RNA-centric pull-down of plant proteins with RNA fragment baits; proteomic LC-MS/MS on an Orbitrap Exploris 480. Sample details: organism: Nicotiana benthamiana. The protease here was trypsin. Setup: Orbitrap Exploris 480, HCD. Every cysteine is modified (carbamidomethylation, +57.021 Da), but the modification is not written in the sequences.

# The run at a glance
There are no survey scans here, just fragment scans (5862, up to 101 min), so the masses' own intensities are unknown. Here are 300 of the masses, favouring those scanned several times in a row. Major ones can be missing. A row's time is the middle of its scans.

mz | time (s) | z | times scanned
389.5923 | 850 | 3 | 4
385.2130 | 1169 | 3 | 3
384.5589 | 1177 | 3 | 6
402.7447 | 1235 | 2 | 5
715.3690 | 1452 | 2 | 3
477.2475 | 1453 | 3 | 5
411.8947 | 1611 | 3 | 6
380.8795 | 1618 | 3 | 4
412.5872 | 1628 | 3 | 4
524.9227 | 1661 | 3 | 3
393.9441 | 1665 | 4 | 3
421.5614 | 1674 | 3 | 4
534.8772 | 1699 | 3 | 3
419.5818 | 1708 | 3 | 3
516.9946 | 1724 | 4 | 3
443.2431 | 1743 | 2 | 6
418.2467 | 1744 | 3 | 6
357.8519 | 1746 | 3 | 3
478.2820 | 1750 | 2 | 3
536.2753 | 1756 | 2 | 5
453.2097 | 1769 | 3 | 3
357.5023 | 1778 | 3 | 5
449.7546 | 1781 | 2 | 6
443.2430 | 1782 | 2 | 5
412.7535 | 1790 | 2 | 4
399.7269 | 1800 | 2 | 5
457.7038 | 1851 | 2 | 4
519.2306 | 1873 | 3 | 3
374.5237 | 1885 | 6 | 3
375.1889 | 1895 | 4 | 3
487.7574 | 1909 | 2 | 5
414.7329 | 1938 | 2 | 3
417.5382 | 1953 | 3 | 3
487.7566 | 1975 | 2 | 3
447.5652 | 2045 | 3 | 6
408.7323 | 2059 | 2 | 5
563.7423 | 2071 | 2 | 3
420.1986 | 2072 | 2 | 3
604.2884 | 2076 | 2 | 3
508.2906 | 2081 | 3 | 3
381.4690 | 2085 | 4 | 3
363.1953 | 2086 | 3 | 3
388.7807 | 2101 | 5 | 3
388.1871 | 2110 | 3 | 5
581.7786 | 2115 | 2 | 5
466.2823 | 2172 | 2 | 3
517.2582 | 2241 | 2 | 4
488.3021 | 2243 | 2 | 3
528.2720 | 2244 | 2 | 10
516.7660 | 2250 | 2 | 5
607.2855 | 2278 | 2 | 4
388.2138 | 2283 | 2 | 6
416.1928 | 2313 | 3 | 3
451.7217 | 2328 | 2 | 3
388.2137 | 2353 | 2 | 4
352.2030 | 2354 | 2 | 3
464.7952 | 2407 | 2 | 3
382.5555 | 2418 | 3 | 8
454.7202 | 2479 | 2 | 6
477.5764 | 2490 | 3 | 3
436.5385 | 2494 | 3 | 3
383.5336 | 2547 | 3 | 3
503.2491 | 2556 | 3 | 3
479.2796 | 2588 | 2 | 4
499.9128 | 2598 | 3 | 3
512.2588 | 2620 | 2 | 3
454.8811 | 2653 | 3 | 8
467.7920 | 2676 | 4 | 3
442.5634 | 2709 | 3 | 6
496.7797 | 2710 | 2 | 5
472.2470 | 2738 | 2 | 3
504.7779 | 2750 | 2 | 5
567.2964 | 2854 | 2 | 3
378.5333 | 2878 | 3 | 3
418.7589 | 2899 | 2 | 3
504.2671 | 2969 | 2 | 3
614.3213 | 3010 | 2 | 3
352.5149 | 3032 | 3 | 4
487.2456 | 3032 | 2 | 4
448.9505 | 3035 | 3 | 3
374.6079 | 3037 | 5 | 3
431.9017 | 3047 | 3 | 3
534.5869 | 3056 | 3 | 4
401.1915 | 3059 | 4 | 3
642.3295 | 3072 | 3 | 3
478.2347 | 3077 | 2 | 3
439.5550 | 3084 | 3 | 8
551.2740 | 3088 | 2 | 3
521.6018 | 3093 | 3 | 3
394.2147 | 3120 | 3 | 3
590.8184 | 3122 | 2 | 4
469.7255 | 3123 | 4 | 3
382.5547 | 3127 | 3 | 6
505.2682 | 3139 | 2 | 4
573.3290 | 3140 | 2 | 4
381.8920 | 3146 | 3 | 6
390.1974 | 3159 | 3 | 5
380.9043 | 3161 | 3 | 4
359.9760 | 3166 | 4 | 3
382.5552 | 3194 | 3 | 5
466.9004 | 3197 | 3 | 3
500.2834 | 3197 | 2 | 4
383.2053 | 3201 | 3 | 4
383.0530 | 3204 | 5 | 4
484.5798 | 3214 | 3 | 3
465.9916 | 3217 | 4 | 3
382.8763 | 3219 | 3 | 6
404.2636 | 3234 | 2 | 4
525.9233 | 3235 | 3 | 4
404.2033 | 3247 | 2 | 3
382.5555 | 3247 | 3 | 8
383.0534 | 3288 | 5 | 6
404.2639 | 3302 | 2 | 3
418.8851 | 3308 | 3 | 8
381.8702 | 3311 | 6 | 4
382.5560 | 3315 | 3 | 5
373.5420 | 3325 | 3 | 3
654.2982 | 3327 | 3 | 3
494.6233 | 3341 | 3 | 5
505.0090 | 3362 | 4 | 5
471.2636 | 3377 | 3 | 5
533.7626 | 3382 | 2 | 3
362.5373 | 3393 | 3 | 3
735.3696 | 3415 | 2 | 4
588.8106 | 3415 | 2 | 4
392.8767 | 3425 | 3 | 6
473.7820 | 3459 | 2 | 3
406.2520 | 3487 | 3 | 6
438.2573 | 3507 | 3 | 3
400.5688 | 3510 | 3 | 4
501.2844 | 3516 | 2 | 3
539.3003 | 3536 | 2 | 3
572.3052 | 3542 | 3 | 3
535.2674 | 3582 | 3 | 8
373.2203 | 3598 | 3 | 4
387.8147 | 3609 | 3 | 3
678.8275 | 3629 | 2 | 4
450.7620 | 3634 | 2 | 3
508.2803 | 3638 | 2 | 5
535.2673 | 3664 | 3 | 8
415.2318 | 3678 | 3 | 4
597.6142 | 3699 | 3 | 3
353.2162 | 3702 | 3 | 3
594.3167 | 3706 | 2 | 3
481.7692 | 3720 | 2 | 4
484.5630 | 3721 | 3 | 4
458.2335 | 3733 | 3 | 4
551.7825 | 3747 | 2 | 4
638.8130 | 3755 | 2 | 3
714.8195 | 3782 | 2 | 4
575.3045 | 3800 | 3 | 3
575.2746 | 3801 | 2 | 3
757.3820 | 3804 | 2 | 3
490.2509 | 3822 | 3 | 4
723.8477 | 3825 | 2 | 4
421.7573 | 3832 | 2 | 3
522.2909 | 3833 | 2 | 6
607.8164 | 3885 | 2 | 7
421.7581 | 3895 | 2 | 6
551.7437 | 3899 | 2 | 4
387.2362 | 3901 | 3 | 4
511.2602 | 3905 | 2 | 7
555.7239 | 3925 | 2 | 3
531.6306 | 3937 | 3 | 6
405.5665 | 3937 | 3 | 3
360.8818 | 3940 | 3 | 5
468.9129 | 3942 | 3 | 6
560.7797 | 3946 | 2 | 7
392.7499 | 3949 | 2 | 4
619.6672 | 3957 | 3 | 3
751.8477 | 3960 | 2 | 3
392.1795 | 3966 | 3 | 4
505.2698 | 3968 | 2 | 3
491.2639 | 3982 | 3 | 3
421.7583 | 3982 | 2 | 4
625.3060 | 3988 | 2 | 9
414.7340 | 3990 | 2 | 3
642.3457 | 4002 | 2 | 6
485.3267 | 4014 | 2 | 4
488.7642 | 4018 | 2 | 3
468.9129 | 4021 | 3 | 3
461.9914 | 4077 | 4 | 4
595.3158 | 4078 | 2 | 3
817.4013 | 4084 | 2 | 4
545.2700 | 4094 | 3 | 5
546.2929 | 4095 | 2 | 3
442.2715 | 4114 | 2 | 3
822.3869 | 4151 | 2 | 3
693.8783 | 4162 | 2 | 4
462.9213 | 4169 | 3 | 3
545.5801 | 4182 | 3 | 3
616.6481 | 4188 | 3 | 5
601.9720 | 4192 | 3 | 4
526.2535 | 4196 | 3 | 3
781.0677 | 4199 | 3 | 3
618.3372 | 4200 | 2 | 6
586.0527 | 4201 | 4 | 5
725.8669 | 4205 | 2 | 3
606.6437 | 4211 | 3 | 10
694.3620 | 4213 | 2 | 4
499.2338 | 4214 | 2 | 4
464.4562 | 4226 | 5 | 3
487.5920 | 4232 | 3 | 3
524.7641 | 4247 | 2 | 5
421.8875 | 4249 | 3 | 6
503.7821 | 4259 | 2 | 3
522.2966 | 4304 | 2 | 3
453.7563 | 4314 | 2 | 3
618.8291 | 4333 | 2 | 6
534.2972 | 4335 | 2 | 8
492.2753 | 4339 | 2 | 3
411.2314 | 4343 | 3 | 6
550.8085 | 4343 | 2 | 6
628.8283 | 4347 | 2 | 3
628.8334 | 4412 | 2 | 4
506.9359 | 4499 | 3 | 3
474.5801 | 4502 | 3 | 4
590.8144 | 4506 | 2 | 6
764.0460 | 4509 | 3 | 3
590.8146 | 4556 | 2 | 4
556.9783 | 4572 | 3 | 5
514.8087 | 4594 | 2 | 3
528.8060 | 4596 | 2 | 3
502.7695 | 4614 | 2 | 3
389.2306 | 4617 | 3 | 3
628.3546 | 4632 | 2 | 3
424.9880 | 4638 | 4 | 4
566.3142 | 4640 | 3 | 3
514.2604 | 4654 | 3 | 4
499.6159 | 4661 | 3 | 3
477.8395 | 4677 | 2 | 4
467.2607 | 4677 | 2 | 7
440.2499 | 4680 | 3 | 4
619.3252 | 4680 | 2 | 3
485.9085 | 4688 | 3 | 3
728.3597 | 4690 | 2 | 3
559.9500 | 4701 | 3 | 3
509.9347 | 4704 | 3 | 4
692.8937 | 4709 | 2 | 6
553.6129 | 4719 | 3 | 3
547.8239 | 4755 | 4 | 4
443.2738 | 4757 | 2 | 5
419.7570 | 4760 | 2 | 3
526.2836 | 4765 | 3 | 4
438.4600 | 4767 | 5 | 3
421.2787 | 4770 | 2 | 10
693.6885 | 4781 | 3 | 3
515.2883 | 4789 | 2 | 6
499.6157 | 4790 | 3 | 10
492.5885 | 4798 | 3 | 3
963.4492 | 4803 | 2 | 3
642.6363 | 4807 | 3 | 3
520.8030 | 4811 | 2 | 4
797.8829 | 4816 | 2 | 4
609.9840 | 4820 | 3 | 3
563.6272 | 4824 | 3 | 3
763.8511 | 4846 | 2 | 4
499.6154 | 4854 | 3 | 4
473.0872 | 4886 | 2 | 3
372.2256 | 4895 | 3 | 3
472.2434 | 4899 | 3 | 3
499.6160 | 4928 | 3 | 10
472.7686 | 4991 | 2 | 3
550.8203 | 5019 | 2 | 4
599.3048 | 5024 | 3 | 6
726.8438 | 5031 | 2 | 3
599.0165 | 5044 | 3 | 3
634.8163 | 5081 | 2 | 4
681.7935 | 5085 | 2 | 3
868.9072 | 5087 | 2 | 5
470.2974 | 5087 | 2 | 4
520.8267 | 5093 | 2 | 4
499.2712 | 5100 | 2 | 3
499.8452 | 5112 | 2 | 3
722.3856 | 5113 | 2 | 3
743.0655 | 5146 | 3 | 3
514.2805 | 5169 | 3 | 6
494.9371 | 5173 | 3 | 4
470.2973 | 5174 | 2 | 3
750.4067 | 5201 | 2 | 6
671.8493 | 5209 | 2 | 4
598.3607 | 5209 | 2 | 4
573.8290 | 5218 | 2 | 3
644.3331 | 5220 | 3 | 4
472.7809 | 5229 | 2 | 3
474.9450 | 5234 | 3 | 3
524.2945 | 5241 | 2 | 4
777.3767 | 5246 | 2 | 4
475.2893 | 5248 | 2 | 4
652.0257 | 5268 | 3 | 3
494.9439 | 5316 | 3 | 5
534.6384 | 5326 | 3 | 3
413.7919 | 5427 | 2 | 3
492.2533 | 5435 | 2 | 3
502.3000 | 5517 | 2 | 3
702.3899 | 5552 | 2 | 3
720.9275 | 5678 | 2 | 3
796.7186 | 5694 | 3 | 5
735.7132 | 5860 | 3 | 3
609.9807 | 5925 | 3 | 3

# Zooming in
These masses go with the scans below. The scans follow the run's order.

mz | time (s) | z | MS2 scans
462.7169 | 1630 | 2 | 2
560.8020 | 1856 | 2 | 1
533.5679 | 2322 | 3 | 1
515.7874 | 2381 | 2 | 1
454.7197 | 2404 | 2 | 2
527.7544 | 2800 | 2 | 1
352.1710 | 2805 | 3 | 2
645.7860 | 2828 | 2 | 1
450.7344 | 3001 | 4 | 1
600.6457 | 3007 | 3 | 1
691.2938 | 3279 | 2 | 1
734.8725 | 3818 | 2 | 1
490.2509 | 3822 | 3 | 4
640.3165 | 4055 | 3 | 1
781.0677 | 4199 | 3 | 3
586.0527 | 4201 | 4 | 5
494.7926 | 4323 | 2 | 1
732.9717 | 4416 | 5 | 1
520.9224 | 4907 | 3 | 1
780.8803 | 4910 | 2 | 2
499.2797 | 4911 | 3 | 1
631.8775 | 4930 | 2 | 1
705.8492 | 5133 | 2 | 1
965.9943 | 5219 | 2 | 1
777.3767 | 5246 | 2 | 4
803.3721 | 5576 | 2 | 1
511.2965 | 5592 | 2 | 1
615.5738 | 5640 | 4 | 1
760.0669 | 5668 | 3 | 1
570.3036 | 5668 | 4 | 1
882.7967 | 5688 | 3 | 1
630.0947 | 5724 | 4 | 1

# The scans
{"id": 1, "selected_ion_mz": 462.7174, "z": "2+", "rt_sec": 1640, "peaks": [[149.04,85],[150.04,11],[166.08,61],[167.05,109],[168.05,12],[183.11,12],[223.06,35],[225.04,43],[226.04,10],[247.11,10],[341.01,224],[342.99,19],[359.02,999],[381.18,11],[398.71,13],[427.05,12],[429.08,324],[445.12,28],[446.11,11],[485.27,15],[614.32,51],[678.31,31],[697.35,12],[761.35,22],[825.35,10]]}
Best hit: VM[+15.9949]EM[+15.9949]LNR
How sure: 90%
Matched peaks: [(247.11, "b2"), (678.31, "y5"), (825.35, "y6")]

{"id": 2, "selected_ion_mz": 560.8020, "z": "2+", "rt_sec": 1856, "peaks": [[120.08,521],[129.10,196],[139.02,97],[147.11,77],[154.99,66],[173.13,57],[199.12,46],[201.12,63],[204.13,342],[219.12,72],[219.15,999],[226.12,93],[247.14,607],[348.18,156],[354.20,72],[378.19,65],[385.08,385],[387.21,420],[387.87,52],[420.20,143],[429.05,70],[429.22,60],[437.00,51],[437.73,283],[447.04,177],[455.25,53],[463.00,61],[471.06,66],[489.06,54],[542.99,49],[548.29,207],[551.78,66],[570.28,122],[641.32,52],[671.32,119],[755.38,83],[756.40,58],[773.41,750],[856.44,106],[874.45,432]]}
Best hit: FVTPQKTDGK
How sure: 99%
Matched peaks: [(120.08, "immonium F"), (129.10, "y1-H2O"), (147.11, "y1"), (173.13, "int(VT-CO)"), (201.12, "int(VT)"), (204.13, "y2"), (219.15, "a2"), (226.12, "int(PQ)"), (247.14, "b2"), (348.18, "b3"), (387.21, "y7^2"), (420.20, "y4"), (437.73, "y8^2"), (455.25, "int(TPQK)"), (548.29, "y5"), (551.78, "precursor-H2O^2"), (570.28, "int(PQKTD)"), (773.41, "y7"), (856.44, "y8-H2O"), (874.45, "y8")]

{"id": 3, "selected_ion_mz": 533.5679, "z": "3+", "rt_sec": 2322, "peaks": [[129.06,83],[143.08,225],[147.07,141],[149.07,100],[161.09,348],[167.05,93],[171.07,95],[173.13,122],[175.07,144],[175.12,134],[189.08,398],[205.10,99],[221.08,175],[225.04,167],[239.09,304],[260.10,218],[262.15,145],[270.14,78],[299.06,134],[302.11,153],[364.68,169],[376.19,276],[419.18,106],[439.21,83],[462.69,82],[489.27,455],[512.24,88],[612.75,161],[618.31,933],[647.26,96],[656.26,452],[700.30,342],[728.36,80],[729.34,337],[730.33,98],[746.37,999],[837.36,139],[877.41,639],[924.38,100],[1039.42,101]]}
Best hit: SSLSGQDSHGMYSSR
How sure: 99%
Matched peaks: [(147.07, "a2"), (175.07, "b2"), (175.12, "y1"), (262.15, "y2"), (270.14, "b3-H2O"), (419.18, "y7^2"), (462.69, "y8^2"), (512.24, "y4"), (612.75, "y11^2"), (647.26, "y12-H2O^2"), (656.26, "y12^2"), (700.30, "y6"), (837.36, "y7"), (924.38, "y8"), (1039.42, "y9")]
Probably mixed in: STMQELNSR (2+, m/z 533.25): b2 189.08, y3 376.19, y4 489.27, y5 618.31, y6 746.37, y7 877.41

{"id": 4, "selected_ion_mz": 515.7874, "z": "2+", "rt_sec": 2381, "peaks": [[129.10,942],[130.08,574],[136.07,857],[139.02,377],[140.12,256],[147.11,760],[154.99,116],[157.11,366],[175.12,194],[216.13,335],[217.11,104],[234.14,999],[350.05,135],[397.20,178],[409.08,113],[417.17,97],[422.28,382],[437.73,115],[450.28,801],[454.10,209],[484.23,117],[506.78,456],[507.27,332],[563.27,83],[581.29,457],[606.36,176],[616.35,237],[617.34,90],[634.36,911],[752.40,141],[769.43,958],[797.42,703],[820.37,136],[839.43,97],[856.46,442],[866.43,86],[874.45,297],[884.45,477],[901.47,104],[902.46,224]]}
Best hit: RPPVPSYSK
How sure: 99%
Matched peaks: [(129.10, "y1-H2O"), (130.08, "y1-NH3"), (136.07, "immonium Y"), (147.11, "y1"), (216.13, "y2-H2O"), (217.11, "y2-NH3"), (234.14, "y2"), (397.20, "y3"), (422.28, "a4"), (437.73, "y8^2"), (450.28, "b4"), (484.23, "y4"), (506.78, "precursor-H2O^2"), (507.27, "precursor-NH3^2"), (563.27, "y5-H2O"), (581.29, "y5"), (606.36, "a6"), (616.35, "b6-H2O"), (634.36, "b6"), (769.43, "a7"), (797.42, "b7"), (856.46, "a8"), (866.43, "b8-H2O"), (874.45, "y8"), (884.45, "b8")]

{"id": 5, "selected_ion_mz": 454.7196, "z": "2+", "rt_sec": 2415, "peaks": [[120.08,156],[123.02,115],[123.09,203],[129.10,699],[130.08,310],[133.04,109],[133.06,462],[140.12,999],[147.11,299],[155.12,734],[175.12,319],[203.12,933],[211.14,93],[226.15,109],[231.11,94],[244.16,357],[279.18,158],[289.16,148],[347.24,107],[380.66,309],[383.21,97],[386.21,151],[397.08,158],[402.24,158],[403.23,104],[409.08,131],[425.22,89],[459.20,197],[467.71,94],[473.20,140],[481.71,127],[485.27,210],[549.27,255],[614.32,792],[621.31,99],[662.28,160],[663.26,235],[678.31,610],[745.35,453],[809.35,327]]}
Against scan 1, this peptide measures about 16.00 Da lighter. Recurring here: scan 1's y5. Moved by the same mass: that scan's b2 to 231.11, y6 to 809.35.
Best hit: VMEM[+15.9949]LNR
How sure: 99%
Matched peaks: [(175.12, "y1"), (203.12, "a2"), (231.11, "b2"), (289.16, "y2"), (402.24, "y3"), (485.27, "y4-CH4SO"), (549.27, "y4"), (614.32, "y5-CH4SO"), (678.31, "y5"), (745.35, "y6-CH4SO"), (809.35, "y6")]

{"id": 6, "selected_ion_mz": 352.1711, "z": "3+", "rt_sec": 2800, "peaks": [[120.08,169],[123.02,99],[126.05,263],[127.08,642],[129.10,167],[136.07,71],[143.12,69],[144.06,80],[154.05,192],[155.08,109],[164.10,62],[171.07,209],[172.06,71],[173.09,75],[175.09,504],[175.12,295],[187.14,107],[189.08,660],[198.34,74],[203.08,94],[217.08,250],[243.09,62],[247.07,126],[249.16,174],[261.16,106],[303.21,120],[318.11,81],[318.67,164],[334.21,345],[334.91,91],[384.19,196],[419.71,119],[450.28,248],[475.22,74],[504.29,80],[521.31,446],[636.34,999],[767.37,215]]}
Best hit: SEAMDAFKR
How sure: 99%
Matched peaks: [(120.08, "immonium F"), (175.09, "int(AM-CO)"), (175.12, "y1"), (189.08, "a2"), (203.08, "int(AM)"), (217.08, "b2"), (247.07, "int(MD)"), (261.16, "y4^2"), (303.21, "y2"), (318.11, "int(AMD)"), (318.67, "y5^2"), (384.19, "y6^2"), (419.71, "y7^2"), (450.28, "y3"), (475.22, "y8-H2O^2"), (504.29, "y4-NH3"), (521.31, "y4"), (636.34, "y5"), (767.37, "y6")]

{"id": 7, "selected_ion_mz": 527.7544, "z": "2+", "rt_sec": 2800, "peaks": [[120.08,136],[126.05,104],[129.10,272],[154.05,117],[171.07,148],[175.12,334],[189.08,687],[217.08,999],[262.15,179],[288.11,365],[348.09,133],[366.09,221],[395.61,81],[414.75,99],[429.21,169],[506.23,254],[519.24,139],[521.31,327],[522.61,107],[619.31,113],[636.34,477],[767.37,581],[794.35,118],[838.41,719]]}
Same neutral mass as scan 6, at another charge and at about the same time. The peaks in common include that scan's b2, y1, y4, y5 and y6.
Best hit: SEAMDAFKR
How sure: 99%
Matched peaks: [(120.08, "immonium F"), (175.12, "y1"), (189.08, "a2"), (217.08, "b2"), (288.11, "b3"), (519.24, "precursor-NH3^2"), (521.31, "y4"), (619.31, "y5-NH3"), (636.34, "y5"), (767.37, "y6"), (838.41, "y7")]

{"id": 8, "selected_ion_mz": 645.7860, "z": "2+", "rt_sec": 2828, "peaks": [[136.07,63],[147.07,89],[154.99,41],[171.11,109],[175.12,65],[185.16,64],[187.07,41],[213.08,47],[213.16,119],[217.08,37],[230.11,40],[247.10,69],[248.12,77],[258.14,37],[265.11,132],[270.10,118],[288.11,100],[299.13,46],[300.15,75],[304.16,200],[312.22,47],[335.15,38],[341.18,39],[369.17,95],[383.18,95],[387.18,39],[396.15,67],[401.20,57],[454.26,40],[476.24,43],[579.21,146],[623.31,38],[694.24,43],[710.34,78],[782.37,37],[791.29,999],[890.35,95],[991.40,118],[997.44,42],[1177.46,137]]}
Best hit: IGETVPDCDER
How sure: 99%
Matched peaks: [(171.11, "b2"), (175.12, "y1"), (187.07, "int(GE)"), (213.08, "int(PD)"), (270.10, "int(GET-H2O)"), (288.11, "int(GET)"), (300.15, "b3"), (304.16, "y2"), (383.18, "b4-H2O"), (387.18, "int(GETV)"), (396.15, "y6^2"), (401.20, "b4"), (579.21, "y4"), (694.24, "y5"), (791.29, "y6"), (890.35, "y7"), (991.40, "y8"), (1177.46, "y10")]

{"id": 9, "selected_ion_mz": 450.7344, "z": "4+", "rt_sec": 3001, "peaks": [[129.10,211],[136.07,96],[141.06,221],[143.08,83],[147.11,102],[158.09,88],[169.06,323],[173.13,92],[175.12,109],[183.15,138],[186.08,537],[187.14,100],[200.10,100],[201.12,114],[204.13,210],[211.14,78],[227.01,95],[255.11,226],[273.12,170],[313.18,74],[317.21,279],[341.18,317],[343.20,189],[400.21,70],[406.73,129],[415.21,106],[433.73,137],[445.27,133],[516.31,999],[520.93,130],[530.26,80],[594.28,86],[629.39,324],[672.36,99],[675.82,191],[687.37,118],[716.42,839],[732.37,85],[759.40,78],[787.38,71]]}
Best hit: AAPPLYGAHYNSSKPAR
How sure: 90%
Matched peaks: [(136.07, "immonium Y"), (143.08, "b2"), (158.09, "y1-NH3"), (175.12, "y1"), (343.20, "y3"), (520.93, "y14^3"), (530.26, "y9^2"), (594.28, "y11^2"), (675.82, "y12^2"), (732.37, "y13^2"), (759.40, "y7")]

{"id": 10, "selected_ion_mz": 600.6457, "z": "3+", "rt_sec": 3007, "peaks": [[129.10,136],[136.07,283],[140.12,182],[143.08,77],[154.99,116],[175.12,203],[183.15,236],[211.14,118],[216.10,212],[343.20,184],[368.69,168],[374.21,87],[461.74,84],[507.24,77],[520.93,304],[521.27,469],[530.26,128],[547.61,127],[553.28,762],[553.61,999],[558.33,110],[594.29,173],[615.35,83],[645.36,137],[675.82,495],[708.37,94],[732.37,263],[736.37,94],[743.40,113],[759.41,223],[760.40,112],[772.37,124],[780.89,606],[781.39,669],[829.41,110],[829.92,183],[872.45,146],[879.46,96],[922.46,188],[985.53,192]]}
The same neutral mass as scan 9, in a different charge state and at about the same time. The peaks in common include that scan's y1, y3, y7, y9^2, y11^2, y12^2, y13^2 and y14^3.
Best hit: AAPPLYGAHYNSSKPAR
How sure: 99%
Matched peaks: [(136.07, "immonium Y"), (143.08, "b2"), (175.12, "y1"), (183.15, "int(PL-CO)"), (211.14, "int(PL)"), (343.20, "y3"), (461.74, "y8^2"), (520.93, "y14^3"), (521.27, "b10^2"), (530.26, "y9^2"), (553.28, "y15^3"), (553.61, "y15^3 13C"), (558.33, "y5"), (594.29, "y11^2"), (645.36, "y6"), (675.82, "y12^2"), (732.37, "y13^2"), (759.41, "y7"), (772.37, "y14-NH3^2"), (780.89, "y14^2"), (781.39, "y14^2 13C"), (829.41, "y15^2"), (829.92, "y15^2 13C"), (922.46, "y8")]

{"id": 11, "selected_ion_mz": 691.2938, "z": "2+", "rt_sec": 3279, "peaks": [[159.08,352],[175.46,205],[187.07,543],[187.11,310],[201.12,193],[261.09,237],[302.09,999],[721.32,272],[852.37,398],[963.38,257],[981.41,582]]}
Best hit: DADVEMVDADSSK
How sure: 90%
Matched peaks: [(159.08, "a2"), (187.07, "b2"), (261.09, "int(EM)"), (302.09, "b3"), (721.32, "y7"), (852.37, "y8"), (981.41, "y9")]

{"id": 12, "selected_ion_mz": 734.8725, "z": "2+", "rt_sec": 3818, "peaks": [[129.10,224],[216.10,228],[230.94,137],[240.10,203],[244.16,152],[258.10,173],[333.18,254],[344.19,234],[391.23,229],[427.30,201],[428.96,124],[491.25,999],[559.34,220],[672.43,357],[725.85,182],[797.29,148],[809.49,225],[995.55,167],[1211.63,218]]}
Best hit: EQESDAHLLIASR
How sure: 90%
Matched peaks: [(240.10, "b2-H2O"), (258.10, "b2"), (333.18, "y3"), (559.34, "y5"), (672.43, "y6"), (725.85, "precursor-H2O^2"), (797.29, "b7"), (809.49, "y7"), (995.55, "y9"), (1211.63, "y11")]

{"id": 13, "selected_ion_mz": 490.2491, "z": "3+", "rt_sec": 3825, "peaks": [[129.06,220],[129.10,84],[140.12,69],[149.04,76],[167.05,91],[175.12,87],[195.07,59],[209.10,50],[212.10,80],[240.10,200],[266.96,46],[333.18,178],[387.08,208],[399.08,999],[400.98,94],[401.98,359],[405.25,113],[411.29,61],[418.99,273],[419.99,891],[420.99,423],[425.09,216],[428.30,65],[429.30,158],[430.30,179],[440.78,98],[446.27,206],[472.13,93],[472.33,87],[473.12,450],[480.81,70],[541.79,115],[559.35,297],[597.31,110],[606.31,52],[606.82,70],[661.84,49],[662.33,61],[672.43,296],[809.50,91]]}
Same neutral mass as scan 12, at another charge and at about the same time. The peaks in common include scan 12's y3, y5, y6 and y7.
Best hit: EQESDAHLLIASR
How sure: 99%
Matched peaks: [(175.12, "y1"), (240.10, "b2-H2O"), (333.18, "y3"), (405.25, "y7^2"), (411.29, "int(LLIA)"), (446.27, "y4"), (541.79, "y10^2"), (559.35, "y5"), (597.31, "y11-H2O^2"), (606.31, "y11^2"), (606.82, "y11^2 13C"), (672.43, "y6"), (809.50, "y7")]

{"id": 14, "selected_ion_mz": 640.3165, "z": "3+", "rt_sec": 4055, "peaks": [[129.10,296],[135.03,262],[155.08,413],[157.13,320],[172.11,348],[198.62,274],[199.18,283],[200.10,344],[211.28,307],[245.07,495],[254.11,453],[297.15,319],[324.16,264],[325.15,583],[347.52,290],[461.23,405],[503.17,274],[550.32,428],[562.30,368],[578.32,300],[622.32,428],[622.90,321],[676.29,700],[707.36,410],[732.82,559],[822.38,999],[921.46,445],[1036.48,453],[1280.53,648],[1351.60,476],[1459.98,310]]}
Best hit: QAAALLADEDVDETSSKR
How sure: 90%
Matched peaks: [(172.11, "a2"), (200.10, "b2"), (245.07, "int(DE)"), (254.11, "b3-NH3"), (324.16, "b4-H2O"), (325.15, "b4-NH3"), (461.23, "y8^2"), (550.32, "b6-H2O"), (578.32, "y5"), (676.29, "y12^2"), (707.36, "y6"), (732.82, "y13^2"), (822.38, "y7"), (921.46, "y8"), (1036.48, "y9"), (1280.53, "y11"), (1351.60, "y12")]

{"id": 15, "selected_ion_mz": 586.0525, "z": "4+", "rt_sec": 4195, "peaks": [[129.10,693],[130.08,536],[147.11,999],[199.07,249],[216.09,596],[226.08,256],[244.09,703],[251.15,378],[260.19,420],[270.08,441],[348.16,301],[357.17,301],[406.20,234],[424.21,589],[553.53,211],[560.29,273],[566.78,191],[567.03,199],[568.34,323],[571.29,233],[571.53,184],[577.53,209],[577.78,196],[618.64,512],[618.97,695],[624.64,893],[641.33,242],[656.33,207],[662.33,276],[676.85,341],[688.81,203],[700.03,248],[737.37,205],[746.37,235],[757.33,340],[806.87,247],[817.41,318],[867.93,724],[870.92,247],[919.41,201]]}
Best hit: NELLHTSGHAHREELEEVLK
How sure: 99%
Matched peaks: [(129.10, "y1-H2O"), (130.08, "y1-NH3"), (147.11, "y1"), (216.09, "a2"), (226.08, "b2-H2O"), (244.09, "b2"), (251.15, "int(LH)"), (260.19, "y2"), (357.17, "b3"), (624.64, "y16^3"), (641.33, "y10^2"), (662.33, "y17^3"), (676.85, "y11^2"), (700.03, "y18^3"), (817.41, "y14^2"), (867.93, "y15^2")]

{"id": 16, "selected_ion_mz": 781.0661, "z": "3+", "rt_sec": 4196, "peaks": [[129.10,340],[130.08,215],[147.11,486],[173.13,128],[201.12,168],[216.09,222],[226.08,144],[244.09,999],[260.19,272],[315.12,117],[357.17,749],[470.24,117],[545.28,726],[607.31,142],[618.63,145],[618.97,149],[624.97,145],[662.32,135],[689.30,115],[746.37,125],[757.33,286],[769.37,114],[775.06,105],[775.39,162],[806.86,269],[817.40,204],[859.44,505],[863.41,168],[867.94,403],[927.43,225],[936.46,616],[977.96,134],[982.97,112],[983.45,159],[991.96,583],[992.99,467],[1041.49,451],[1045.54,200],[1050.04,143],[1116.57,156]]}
Same neutral mass as scan 15, in a different charge state and at about the same time. The peaks in common include that scan's b2, b3, y1, y2, y14^2 and y15^2.
Best hit: NELLHTSGHAHREELEEVLK
How sure: 90%
Matched peaks: [(129.10, "y1-H2O"), (130.08, "y1-NH3"), (147.11, "y1"), (216.09, "a2"), (226.08, "b2-H2O"), (244.09, "b2"), (260.19, "y2"), (357.17, "b3"), (607.31, "b5"), (775.06, "precursor-H2O^3"), (775.39, "precursor-NH3^3"), (817.40, "y14^2"), (867.94, "y15^2"), (927.43, "b16^2"), (936.46, "y16^2"), (983.45, "b17-NH3^2"), (991.96, "b17^2"), (1041.49, "b18^2")]

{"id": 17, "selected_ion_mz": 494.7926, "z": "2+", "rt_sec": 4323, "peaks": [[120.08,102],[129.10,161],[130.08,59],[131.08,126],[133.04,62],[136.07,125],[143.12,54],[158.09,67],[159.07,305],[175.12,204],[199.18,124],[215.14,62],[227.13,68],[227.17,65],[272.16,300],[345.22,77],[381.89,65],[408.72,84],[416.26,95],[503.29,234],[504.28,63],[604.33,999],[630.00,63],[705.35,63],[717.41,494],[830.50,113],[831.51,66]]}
Best hit: SALITSAGLR
How sure: 99%
Matched peaks: [(131.08, "a2"), (158.09, "y1-NH3"), (159.07, "b2"), (175.12, "y1"), (199.18, "int(LI-CO)"), (215.14, "int(IT)"), (227.17, "int(LI)"), (272.16, "b3"), (345.22, "y3"), (416.26, "y4"), (503.29, "y5"), (604.33, "y6"), (717.41, "y7"), (830.50, "y8")]

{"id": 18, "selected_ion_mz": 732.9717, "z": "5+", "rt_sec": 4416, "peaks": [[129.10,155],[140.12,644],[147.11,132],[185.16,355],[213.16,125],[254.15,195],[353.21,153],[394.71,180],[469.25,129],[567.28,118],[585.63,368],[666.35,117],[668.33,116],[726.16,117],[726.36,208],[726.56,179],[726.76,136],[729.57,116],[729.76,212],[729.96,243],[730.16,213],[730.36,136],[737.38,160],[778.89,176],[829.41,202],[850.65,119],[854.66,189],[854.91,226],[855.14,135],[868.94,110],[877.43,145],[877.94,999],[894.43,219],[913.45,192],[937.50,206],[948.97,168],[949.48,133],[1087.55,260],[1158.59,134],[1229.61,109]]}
Best hit: unknown

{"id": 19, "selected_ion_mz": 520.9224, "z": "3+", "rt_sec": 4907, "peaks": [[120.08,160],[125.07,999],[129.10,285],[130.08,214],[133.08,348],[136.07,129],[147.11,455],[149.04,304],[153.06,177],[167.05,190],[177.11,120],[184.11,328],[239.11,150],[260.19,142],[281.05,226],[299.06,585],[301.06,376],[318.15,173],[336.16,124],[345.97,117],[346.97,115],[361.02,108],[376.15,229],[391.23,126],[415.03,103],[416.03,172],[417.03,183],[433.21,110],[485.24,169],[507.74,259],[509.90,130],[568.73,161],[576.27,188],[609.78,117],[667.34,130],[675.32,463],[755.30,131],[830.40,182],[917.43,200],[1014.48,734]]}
Best hit: NPPTHPSYFEMIK
How sure: 99%
Matched peaks: [(120.08, "immonium F"), (129.10, "y1-H2O"), (130.08, "y1-NH3"), (136.07, "immonium Y"), (147.11, "y1"), (184.11, "a2"), (260.19, "y2"), (318.15, "int(PTH-H2O)"), (336.16, "int(PTH)"), (391.23, "y3"), (433.21, "int(PPTH)"), (507.74, "y8^2"), (576.27, "y9^2"), (667.34, "y5"), (675.32, "y11^2"), (755.30, "int(PSYFEM)"), (830.40, "y6"), (917.43, "y7"), (1014.48, "y8")]

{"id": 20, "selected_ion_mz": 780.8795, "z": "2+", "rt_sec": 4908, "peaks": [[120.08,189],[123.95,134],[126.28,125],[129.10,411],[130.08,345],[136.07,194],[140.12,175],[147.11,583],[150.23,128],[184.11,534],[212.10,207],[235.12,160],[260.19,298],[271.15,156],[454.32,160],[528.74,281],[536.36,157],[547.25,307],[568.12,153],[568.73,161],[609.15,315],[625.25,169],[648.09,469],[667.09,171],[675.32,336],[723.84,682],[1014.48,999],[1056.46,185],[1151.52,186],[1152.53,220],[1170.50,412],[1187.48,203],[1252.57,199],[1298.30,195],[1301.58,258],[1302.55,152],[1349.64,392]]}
The same neutral mass as scan 19, in a different charge state and at about the same time. The peaks in common include that scan's y1, y2, y8 and y11^2.
Best hit: NPPTHPSYFEMIK
How sure: 99%
Matched peaks: [(120.08, "immonium F"), (129.10, "y1-H2O"), (130.08, "y1-NH3"), (136.07, "immonium Y"), (147.11, "y1"), (184.11, "a2"), (212.10, "b2"), (235.12, "int(HP)"), (260.19, "y2"), (547.25, "b5"), (675.32, "y11^2"), (723.84, "y12^2"), (1014.48, "y8"), (1170.50, "b10"), (1252.57, "y10"), (1349.64, "y11")]

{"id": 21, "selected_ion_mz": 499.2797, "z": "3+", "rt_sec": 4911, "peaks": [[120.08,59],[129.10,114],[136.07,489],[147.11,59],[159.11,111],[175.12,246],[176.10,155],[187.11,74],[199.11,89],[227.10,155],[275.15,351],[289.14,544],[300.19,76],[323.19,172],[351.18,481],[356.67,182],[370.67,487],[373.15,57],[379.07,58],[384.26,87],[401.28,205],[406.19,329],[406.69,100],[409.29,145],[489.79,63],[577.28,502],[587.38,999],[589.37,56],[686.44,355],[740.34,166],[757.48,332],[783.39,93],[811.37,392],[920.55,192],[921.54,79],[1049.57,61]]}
Best hit: unidentified

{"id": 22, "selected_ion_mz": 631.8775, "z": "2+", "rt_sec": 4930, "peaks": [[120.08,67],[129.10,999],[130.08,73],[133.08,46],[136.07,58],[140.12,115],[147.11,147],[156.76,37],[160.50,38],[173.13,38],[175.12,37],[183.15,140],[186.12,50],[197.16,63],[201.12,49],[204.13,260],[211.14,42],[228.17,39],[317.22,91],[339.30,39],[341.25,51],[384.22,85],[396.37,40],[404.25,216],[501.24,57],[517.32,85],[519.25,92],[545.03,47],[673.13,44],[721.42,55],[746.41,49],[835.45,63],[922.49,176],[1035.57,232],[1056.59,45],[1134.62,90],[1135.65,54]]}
Best hit: KVLSNGFISLGK
How sure: 99%
Matched peaks: [(120.08, "immonium F"), (129.10, "y1-H2O"), (130.08, "y1-NH3"), (147.11, "y1"), (186.12, "y2-H2O"), (204.13, "y2"), (211.14, "b2-NH3"), (228.17, "b2"), (317.22, "y3"), (341.25, "b3"), (404.25, "y4"), (517.32, "y5"), (721.42, "y7"), (746.41, "b7"), (835.45, "y8"), (922.49, "y9"), (1035.57, "y10"), (1134.62, "y11")]

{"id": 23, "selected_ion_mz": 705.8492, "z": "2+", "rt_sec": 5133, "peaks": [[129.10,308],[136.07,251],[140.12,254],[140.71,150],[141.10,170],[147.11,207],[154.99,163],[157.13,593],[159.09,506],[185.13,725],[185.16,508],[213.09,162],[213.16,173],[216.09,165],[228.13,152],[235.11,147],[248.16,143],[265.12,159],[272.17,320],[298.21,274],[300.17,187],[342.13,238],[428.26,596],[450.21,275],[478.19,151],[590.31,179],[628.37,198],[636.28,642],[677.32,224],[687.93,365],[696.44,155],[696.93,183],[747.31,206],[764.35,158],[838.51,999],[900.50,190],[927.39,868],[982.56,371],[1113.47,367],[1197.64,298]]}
Best hit: ALLWYQGESDTK
How sure: 99%
Matched peaks: [(129.10, "y1-H2O"), (136.07, "immonium Y"), (147.11, "y1"), (157.13, "a2"), (159.09, "immonium W"), (185.13, "b2"), (248.16, "y2"), (298.21, "b3"), (450.21, "y4"), (478.19, "int(YQGE)"), (636.28, "y6"), (747.31, "y7-NH3"), (764.35, "y7"), (927.39, "y8"), (1113.47, "y9")]
Probably mixed in: VLNTGSPITVPVGR (2+, m/z 705.41): b2 213.16, y4 428.26, y6 628.37, y8 838.51, y10 982.56, y12 1197.64

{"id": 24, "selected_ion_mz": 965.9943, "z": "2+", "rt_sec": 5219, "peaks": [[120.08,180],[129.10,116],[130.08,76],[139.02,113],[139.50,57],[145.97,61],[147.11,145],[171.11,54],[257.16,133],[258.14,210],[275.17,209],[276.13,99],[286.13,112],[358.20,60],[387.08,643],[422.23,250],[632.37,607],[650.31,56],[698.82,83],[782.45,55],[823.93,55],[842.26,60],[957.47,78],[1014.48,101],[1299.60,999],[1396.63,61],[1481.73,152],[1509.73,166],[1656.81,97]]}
Best hit: VADINLRGESEDPLFQK
How sure: 90%
Matched peaks: [(120.08, "immonium F"), (129.10, "y1-H2O"), (130.08, "y1-NH3"), (147.11, "y1"), (171.11, "b2"), (257.16, "y2-H2O"), (258.14, "a3"), (275.17, "y2"), (276.13, "int(FQ)"), (286.13, "b3"), (422.23, "y3"), (632.37, "y5"), (650.31, "b12^2"), (698.82, "b13^2"), (782.45, "b7"), (957.47, "precursor-NH3^2"), (1299.60, "b12"), (1396.63, "b13"), (1481.73, "a14"), (1509.73, "b14"), (1656.81, "b15")]

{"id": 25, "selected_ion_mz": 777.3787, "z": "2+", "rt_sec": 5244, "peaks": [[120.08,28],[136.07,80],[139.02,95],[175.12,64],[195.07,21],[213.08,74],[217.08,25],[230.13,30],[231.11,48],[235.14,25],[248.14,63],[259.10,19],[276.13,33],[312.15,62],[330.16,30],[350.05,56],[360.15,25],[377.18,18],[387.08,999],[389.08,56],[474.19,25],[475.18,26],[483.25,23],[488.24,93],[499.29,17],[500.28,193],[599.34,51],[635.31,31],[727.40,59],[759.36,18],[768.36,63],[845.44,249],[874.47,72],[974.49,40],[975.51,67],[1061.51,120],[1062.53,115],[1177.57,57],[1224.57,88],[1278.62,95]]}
Best hit: ETVYSEPLFPSER
How sure: 99%
Matched peaks: [(120.08, "immonium F"), (136.07, "immonium Y"), (175.12, "y1"), (213.08, "b2-H2O"), (312.15, "b3-H2O"), (330.16, "b3"), (488.24, "y4"), (635.31, "y5"), (768.36, "precursor-H2O^2"), (845.44, "y7"), (974.49, "y8"), (1061.51, "y9"), (1224.57, "y10")]

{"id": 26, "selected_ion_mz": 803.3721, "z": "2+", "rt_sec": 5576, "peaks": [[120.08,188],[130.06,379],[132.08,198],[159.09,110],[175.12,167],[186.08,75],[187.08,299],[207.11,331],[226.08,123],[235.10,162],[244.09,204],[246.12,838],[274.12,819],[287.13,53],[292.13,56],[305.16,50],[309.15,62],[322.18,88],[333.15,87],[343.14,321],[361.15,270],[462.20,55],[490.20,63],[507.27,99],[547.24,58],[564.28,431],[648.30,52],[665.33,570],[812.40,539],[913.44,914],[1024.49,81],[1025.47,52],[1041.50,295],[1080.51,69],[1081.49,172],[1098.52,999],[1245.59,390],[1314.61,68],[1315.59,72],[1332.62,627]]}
Best hit: SWSFGQTFTGGQFR
How sure: 99%
Matched peaks: [(120.08, "immonium F"), (159.09, "immonium W"), (175.12, "y1"), (186.08, "int(GQ)"), (207.11, "int(SF-CO)"), (235.10, "int(SF)"), (246.12, "a2"), (274.12, "b2"), (287.13, "int(GQT)"), (292.13, "int(SFG)"), (305.16, "y2-NH3"), (322.18, "y2"), (333.15, "a3"), (343.14, "b3-H2O"), (361.15, "b3"), (490.20, "b4-H2O"), (507.27, "y4"), (564.28, "y5"), (648.30, "y6-NH3"), (665.33, "y6"), (812.40, "y7"), (913.44, "y8"), (1041.50, "y9"), (1080.51, "y10-H2O"), (1081.49, "y10-NH3"), (1098.52, "y10"), (1245.59, "y11"), (1314.61, "y12-H2O"), (1315.59, "y12-NH3"), (1332.62, "y12")]

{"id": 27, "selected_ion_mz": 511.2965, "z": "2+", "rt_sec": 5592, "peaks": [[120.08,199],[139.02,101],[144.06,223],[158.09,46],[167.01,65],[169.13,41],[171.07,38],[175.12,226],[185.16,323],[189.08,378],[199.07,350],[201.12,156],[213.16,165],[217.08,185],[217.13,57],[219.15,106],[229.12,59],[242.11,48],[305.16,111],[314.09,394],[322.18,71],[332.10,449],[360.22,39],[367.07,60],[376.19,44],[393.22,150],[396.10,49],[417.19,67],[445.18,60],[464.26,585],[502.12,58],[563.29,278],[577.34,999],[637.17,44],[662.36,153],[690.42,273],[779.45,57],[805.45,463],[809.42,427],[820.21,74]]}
Best hit: LVFVGMSLR
How sure: 98%
Matched peaks: [(120.08, "immonium F"), (158.09, "y1-NH3"), (175.12, "y1"), (185.16, "a2"), (213.16, "b2"), (360.22, "b3"), (563.29, "y5"), (662.36, "y6"), (809.42, "y7")]

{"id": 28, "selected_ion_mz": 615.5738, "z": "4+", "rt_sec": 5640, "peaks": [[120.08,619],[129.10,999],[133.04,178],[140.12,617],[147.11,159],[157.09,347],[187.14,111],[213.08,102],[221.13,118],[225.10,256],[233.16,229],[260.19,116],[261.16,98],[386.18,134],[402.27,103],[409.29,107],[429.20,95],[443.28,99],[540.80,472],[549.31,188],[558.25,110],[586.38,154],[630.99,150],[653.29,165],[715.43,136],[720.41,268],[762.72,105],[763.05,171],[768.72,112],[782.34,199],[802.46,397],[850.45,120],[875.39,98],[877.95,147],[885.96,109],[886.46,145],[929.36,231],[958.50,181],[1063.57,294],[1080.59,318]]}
Best hit: no reliable match

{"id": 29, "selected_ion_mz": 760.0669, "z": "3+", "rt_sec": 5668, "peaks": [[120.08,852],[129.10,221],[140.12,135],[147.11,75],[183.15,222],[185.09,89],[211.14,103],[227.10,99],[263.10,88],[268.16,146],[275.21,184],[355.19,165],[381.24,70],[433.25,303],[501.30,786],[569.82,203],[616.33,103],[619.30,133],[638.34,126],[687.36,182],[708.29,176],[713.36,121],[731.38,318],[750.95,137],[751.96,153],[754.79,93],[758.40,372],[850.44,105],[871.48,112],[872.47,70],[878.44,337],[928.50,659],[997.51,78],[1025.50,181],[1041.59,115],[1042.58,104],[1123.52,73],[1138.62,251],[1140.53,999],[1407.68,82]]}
Best hit: RLYPGGSFFDPLGLAADPEKK
How sure: 99%
Matched peaks: [(120.08, "immonium F"), (129.10, "y1-H2O"), (147.11, "y1"), (183.15, "int(PL-CO)"), (211.14, "int(PL)"), (227.10, "int(PE)"), (263.10, "int(FD)"), (268.16, "int(PLG)"), (275.21, "y2"), (355.19, "int(PEK)"), (433.25, "b3"), (501.30, "y4"), (569.82, "y11^2"), (616.33, "y5"), (619.30, "b11^2"), (687.36, "y6"), (713.36, "b7-H2O"), (731.38, "b7"), (758.40, "y7"), (850.44, "a8"), (871.48, "y8"), (878.44, "b8"), (928.50, "y9"), (997.51, "a9"), (1025.50, "b9"), (1041.59, "y10"), (1123.52, "b10-NH3"), (1138.62, "y11"), (1140.53, "b10"), (1407.68, "b13")]

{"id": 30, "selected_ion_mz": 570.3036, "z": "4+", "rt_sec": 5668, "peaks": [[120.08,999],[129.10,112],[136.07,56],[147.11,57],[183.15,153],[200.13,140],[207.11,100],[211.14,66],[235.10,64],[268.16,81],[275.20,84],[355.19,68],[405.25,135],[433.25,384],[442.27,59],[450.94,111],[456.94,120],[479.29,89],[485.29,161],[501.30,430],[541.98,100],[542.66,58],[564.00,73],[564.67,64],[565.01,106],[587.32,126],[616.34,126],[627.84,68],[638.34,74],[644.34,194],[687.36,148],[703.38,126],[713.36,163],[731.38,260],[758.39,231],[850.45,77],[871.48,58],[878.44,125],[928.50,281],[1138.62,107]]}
Same neutral mass as scan 29, in a different charge state and at about the same time. Shared peaks include scan 29's y1, y2, y4, y6, y7, y8, y9 and y11.
Best hit: RLYPGGSFFDPLGLAADPEKK
How sure: 99%
Matched peaks: [(120.08, "immonium F"), (129.10, "y1-H2O"), (136.07, "immonium Y"), (147.11, "y1"), (183.15, "int(PL-CO)"), (207.11, "int(SF-CO)"), (211.14, "int(PL)"), (235.10, "int(SF)"), (268.16, "int(PLG)"), (275.20, "y2"), (355.19, "int(PEK)"), (405.25, "a3"), (433.25, "b3"), (501.30, "y4"), (587.32, "b5"), (644.34, "b6"), (687.36, "y6"), (703.38, "a7"), (713.36, "b7-H2O"), (731.38, "b7"), (758.39, "y7"), (850.45, "a8"), (871.48, "y8"), (878.44, "b8"), (928.50, "y9"), (1138.62, "y11")]

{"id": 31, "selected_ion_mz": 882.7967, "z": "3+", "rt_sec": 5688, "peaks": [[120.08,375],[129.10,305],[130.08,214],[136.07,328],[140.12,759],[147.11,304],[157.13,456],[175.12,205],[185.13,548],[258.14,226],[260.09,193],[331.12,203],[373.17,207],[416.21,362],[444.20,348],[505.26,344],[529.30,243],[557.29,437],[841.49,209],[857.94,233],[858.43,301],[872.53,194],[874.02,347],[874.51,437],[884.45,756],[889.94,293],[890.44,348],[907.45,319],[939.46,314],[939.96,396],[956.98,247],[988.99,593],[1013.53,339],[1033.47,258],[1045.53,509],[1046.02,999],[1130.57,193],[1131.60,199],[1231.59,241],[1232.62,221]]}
Best hit: IASDGIIVVSM[+15.9949]EILRPQSTDGATEK
How sure: 90%
Matched peaks: [(129.10, "y1-H2O"), (130.08, "y1-NH3"), (147.11, "y1"), (157.13, "a2"), (185.13, "b2"), (258.14, "y2-H2O"), (260.09, "int(SDG)"), (331.12, "int(ASDG)"), (373.17, "int(SDGI)"), (416.21, "a5"), (444.20, "b5"), (505.26, "y5"), (557.29, "b6"), (907.45, "y17-CH4SO^2"), (939.46, "y17^2"), (939.96, "y17^2 13C"), (988.99, "y18^2"), (1033.47, "y10"), (1045.53, "y19^2"), (1130.57, "y21^2")]

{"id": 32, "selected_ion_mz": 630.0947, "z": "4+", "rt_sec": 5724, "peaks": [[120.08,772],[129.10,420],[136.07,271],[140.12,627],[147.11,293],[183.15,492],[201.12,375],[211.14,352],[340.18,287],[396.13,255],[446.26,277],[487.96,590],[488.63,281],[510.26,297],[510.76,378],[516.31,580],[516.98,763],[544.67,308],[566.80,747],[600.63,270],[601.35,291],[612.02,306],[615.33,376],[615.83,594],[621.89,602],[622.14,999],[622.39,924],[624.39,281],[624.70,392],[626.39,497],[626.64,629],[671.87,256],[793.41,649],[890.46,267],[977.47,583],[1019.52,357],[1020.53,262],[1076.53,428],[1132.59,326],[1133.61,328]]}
Best hit: GHRIETVPELPLVVSDSIEGIEK
How sure: 90%
Matched peaks: [(129.10, "y1-H2O"), (147.11, "y1"), (340.18, "int(PEL)"), (446.26, "y4"), (510.26, "b9^2"), (510.76, "b9^2 13C"), (566.80, "b10^2"), (615.33, "b11^2"), (615.83, "y22^4"), (671.87, "b12^2"), (793.41, "b7"), (977.47, "y9"), (1019.52, "b9"), (1076.53, "y10"), (1132.59, "b10")]

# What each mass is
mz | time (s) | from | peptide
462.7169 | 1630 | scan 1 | VM[+15.9949]EM[+15.9949]LNR
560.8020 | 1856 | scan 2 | FVTPQKTDGK
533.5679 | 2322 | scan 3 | SSLSGQDSHGMYSSR
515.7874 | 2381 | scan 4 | RPPVPSYSK
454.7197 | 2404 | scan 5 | VMEM[+15.9949]LNR
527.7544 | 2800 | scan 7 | SEAMDAFKR
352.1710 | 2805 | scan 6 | SEAMDAFKR
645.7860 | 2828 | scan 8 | IGETVPDCDER
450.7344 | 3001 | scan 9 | AAPPLYGAHYNSSKPAR
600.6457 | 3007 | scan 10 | AAPPLYGAHYNSSKPAR
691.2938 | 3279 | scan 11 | DADVEMVDADSSK
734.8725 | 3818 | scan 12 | EQESDAHLLIASR
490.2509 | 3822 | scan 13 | EQESDAHLLIASR
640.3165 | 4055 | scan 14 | QAAALLADEDVDETSSKR
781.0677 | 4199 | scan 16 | NELLHTSGHAHREELEEVLK
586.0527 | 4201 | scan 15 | NELLHTSGHAHREELEEVLK
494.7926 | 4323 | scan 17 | SALITSAGLR
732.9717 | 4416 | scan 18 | unknown
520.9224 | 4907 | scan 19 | NPPTHPSYFEMIK
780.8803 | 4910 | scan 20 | NPPTHPSYFEMIK
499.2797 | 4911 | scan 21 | unknown
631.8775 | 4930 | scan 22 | KVLSNGFISLGK
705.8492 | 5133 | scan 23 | ALLWYQGESDTK
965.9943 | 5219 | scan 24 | VADINLRGESEDPLFQK
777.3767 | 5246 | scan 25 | ETVYSEPLFPSER
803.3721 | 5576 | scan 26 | SWSFGQTFTGGQFR
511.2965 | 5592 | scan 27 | LVFVGMSLR
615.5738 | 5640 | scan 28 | unknown
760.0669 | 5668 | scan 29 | RLYPGGSFFDPLGLAADPEKK
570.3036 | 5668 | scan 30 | RLYPGGSFFDPLGLAADPEKK
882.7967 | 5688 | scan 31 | IASDGIIVVSM[+15.9949]EILRPQSTDGATEK
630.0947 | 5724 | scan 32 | GHRIETVPELPLVVSDSIEGIEK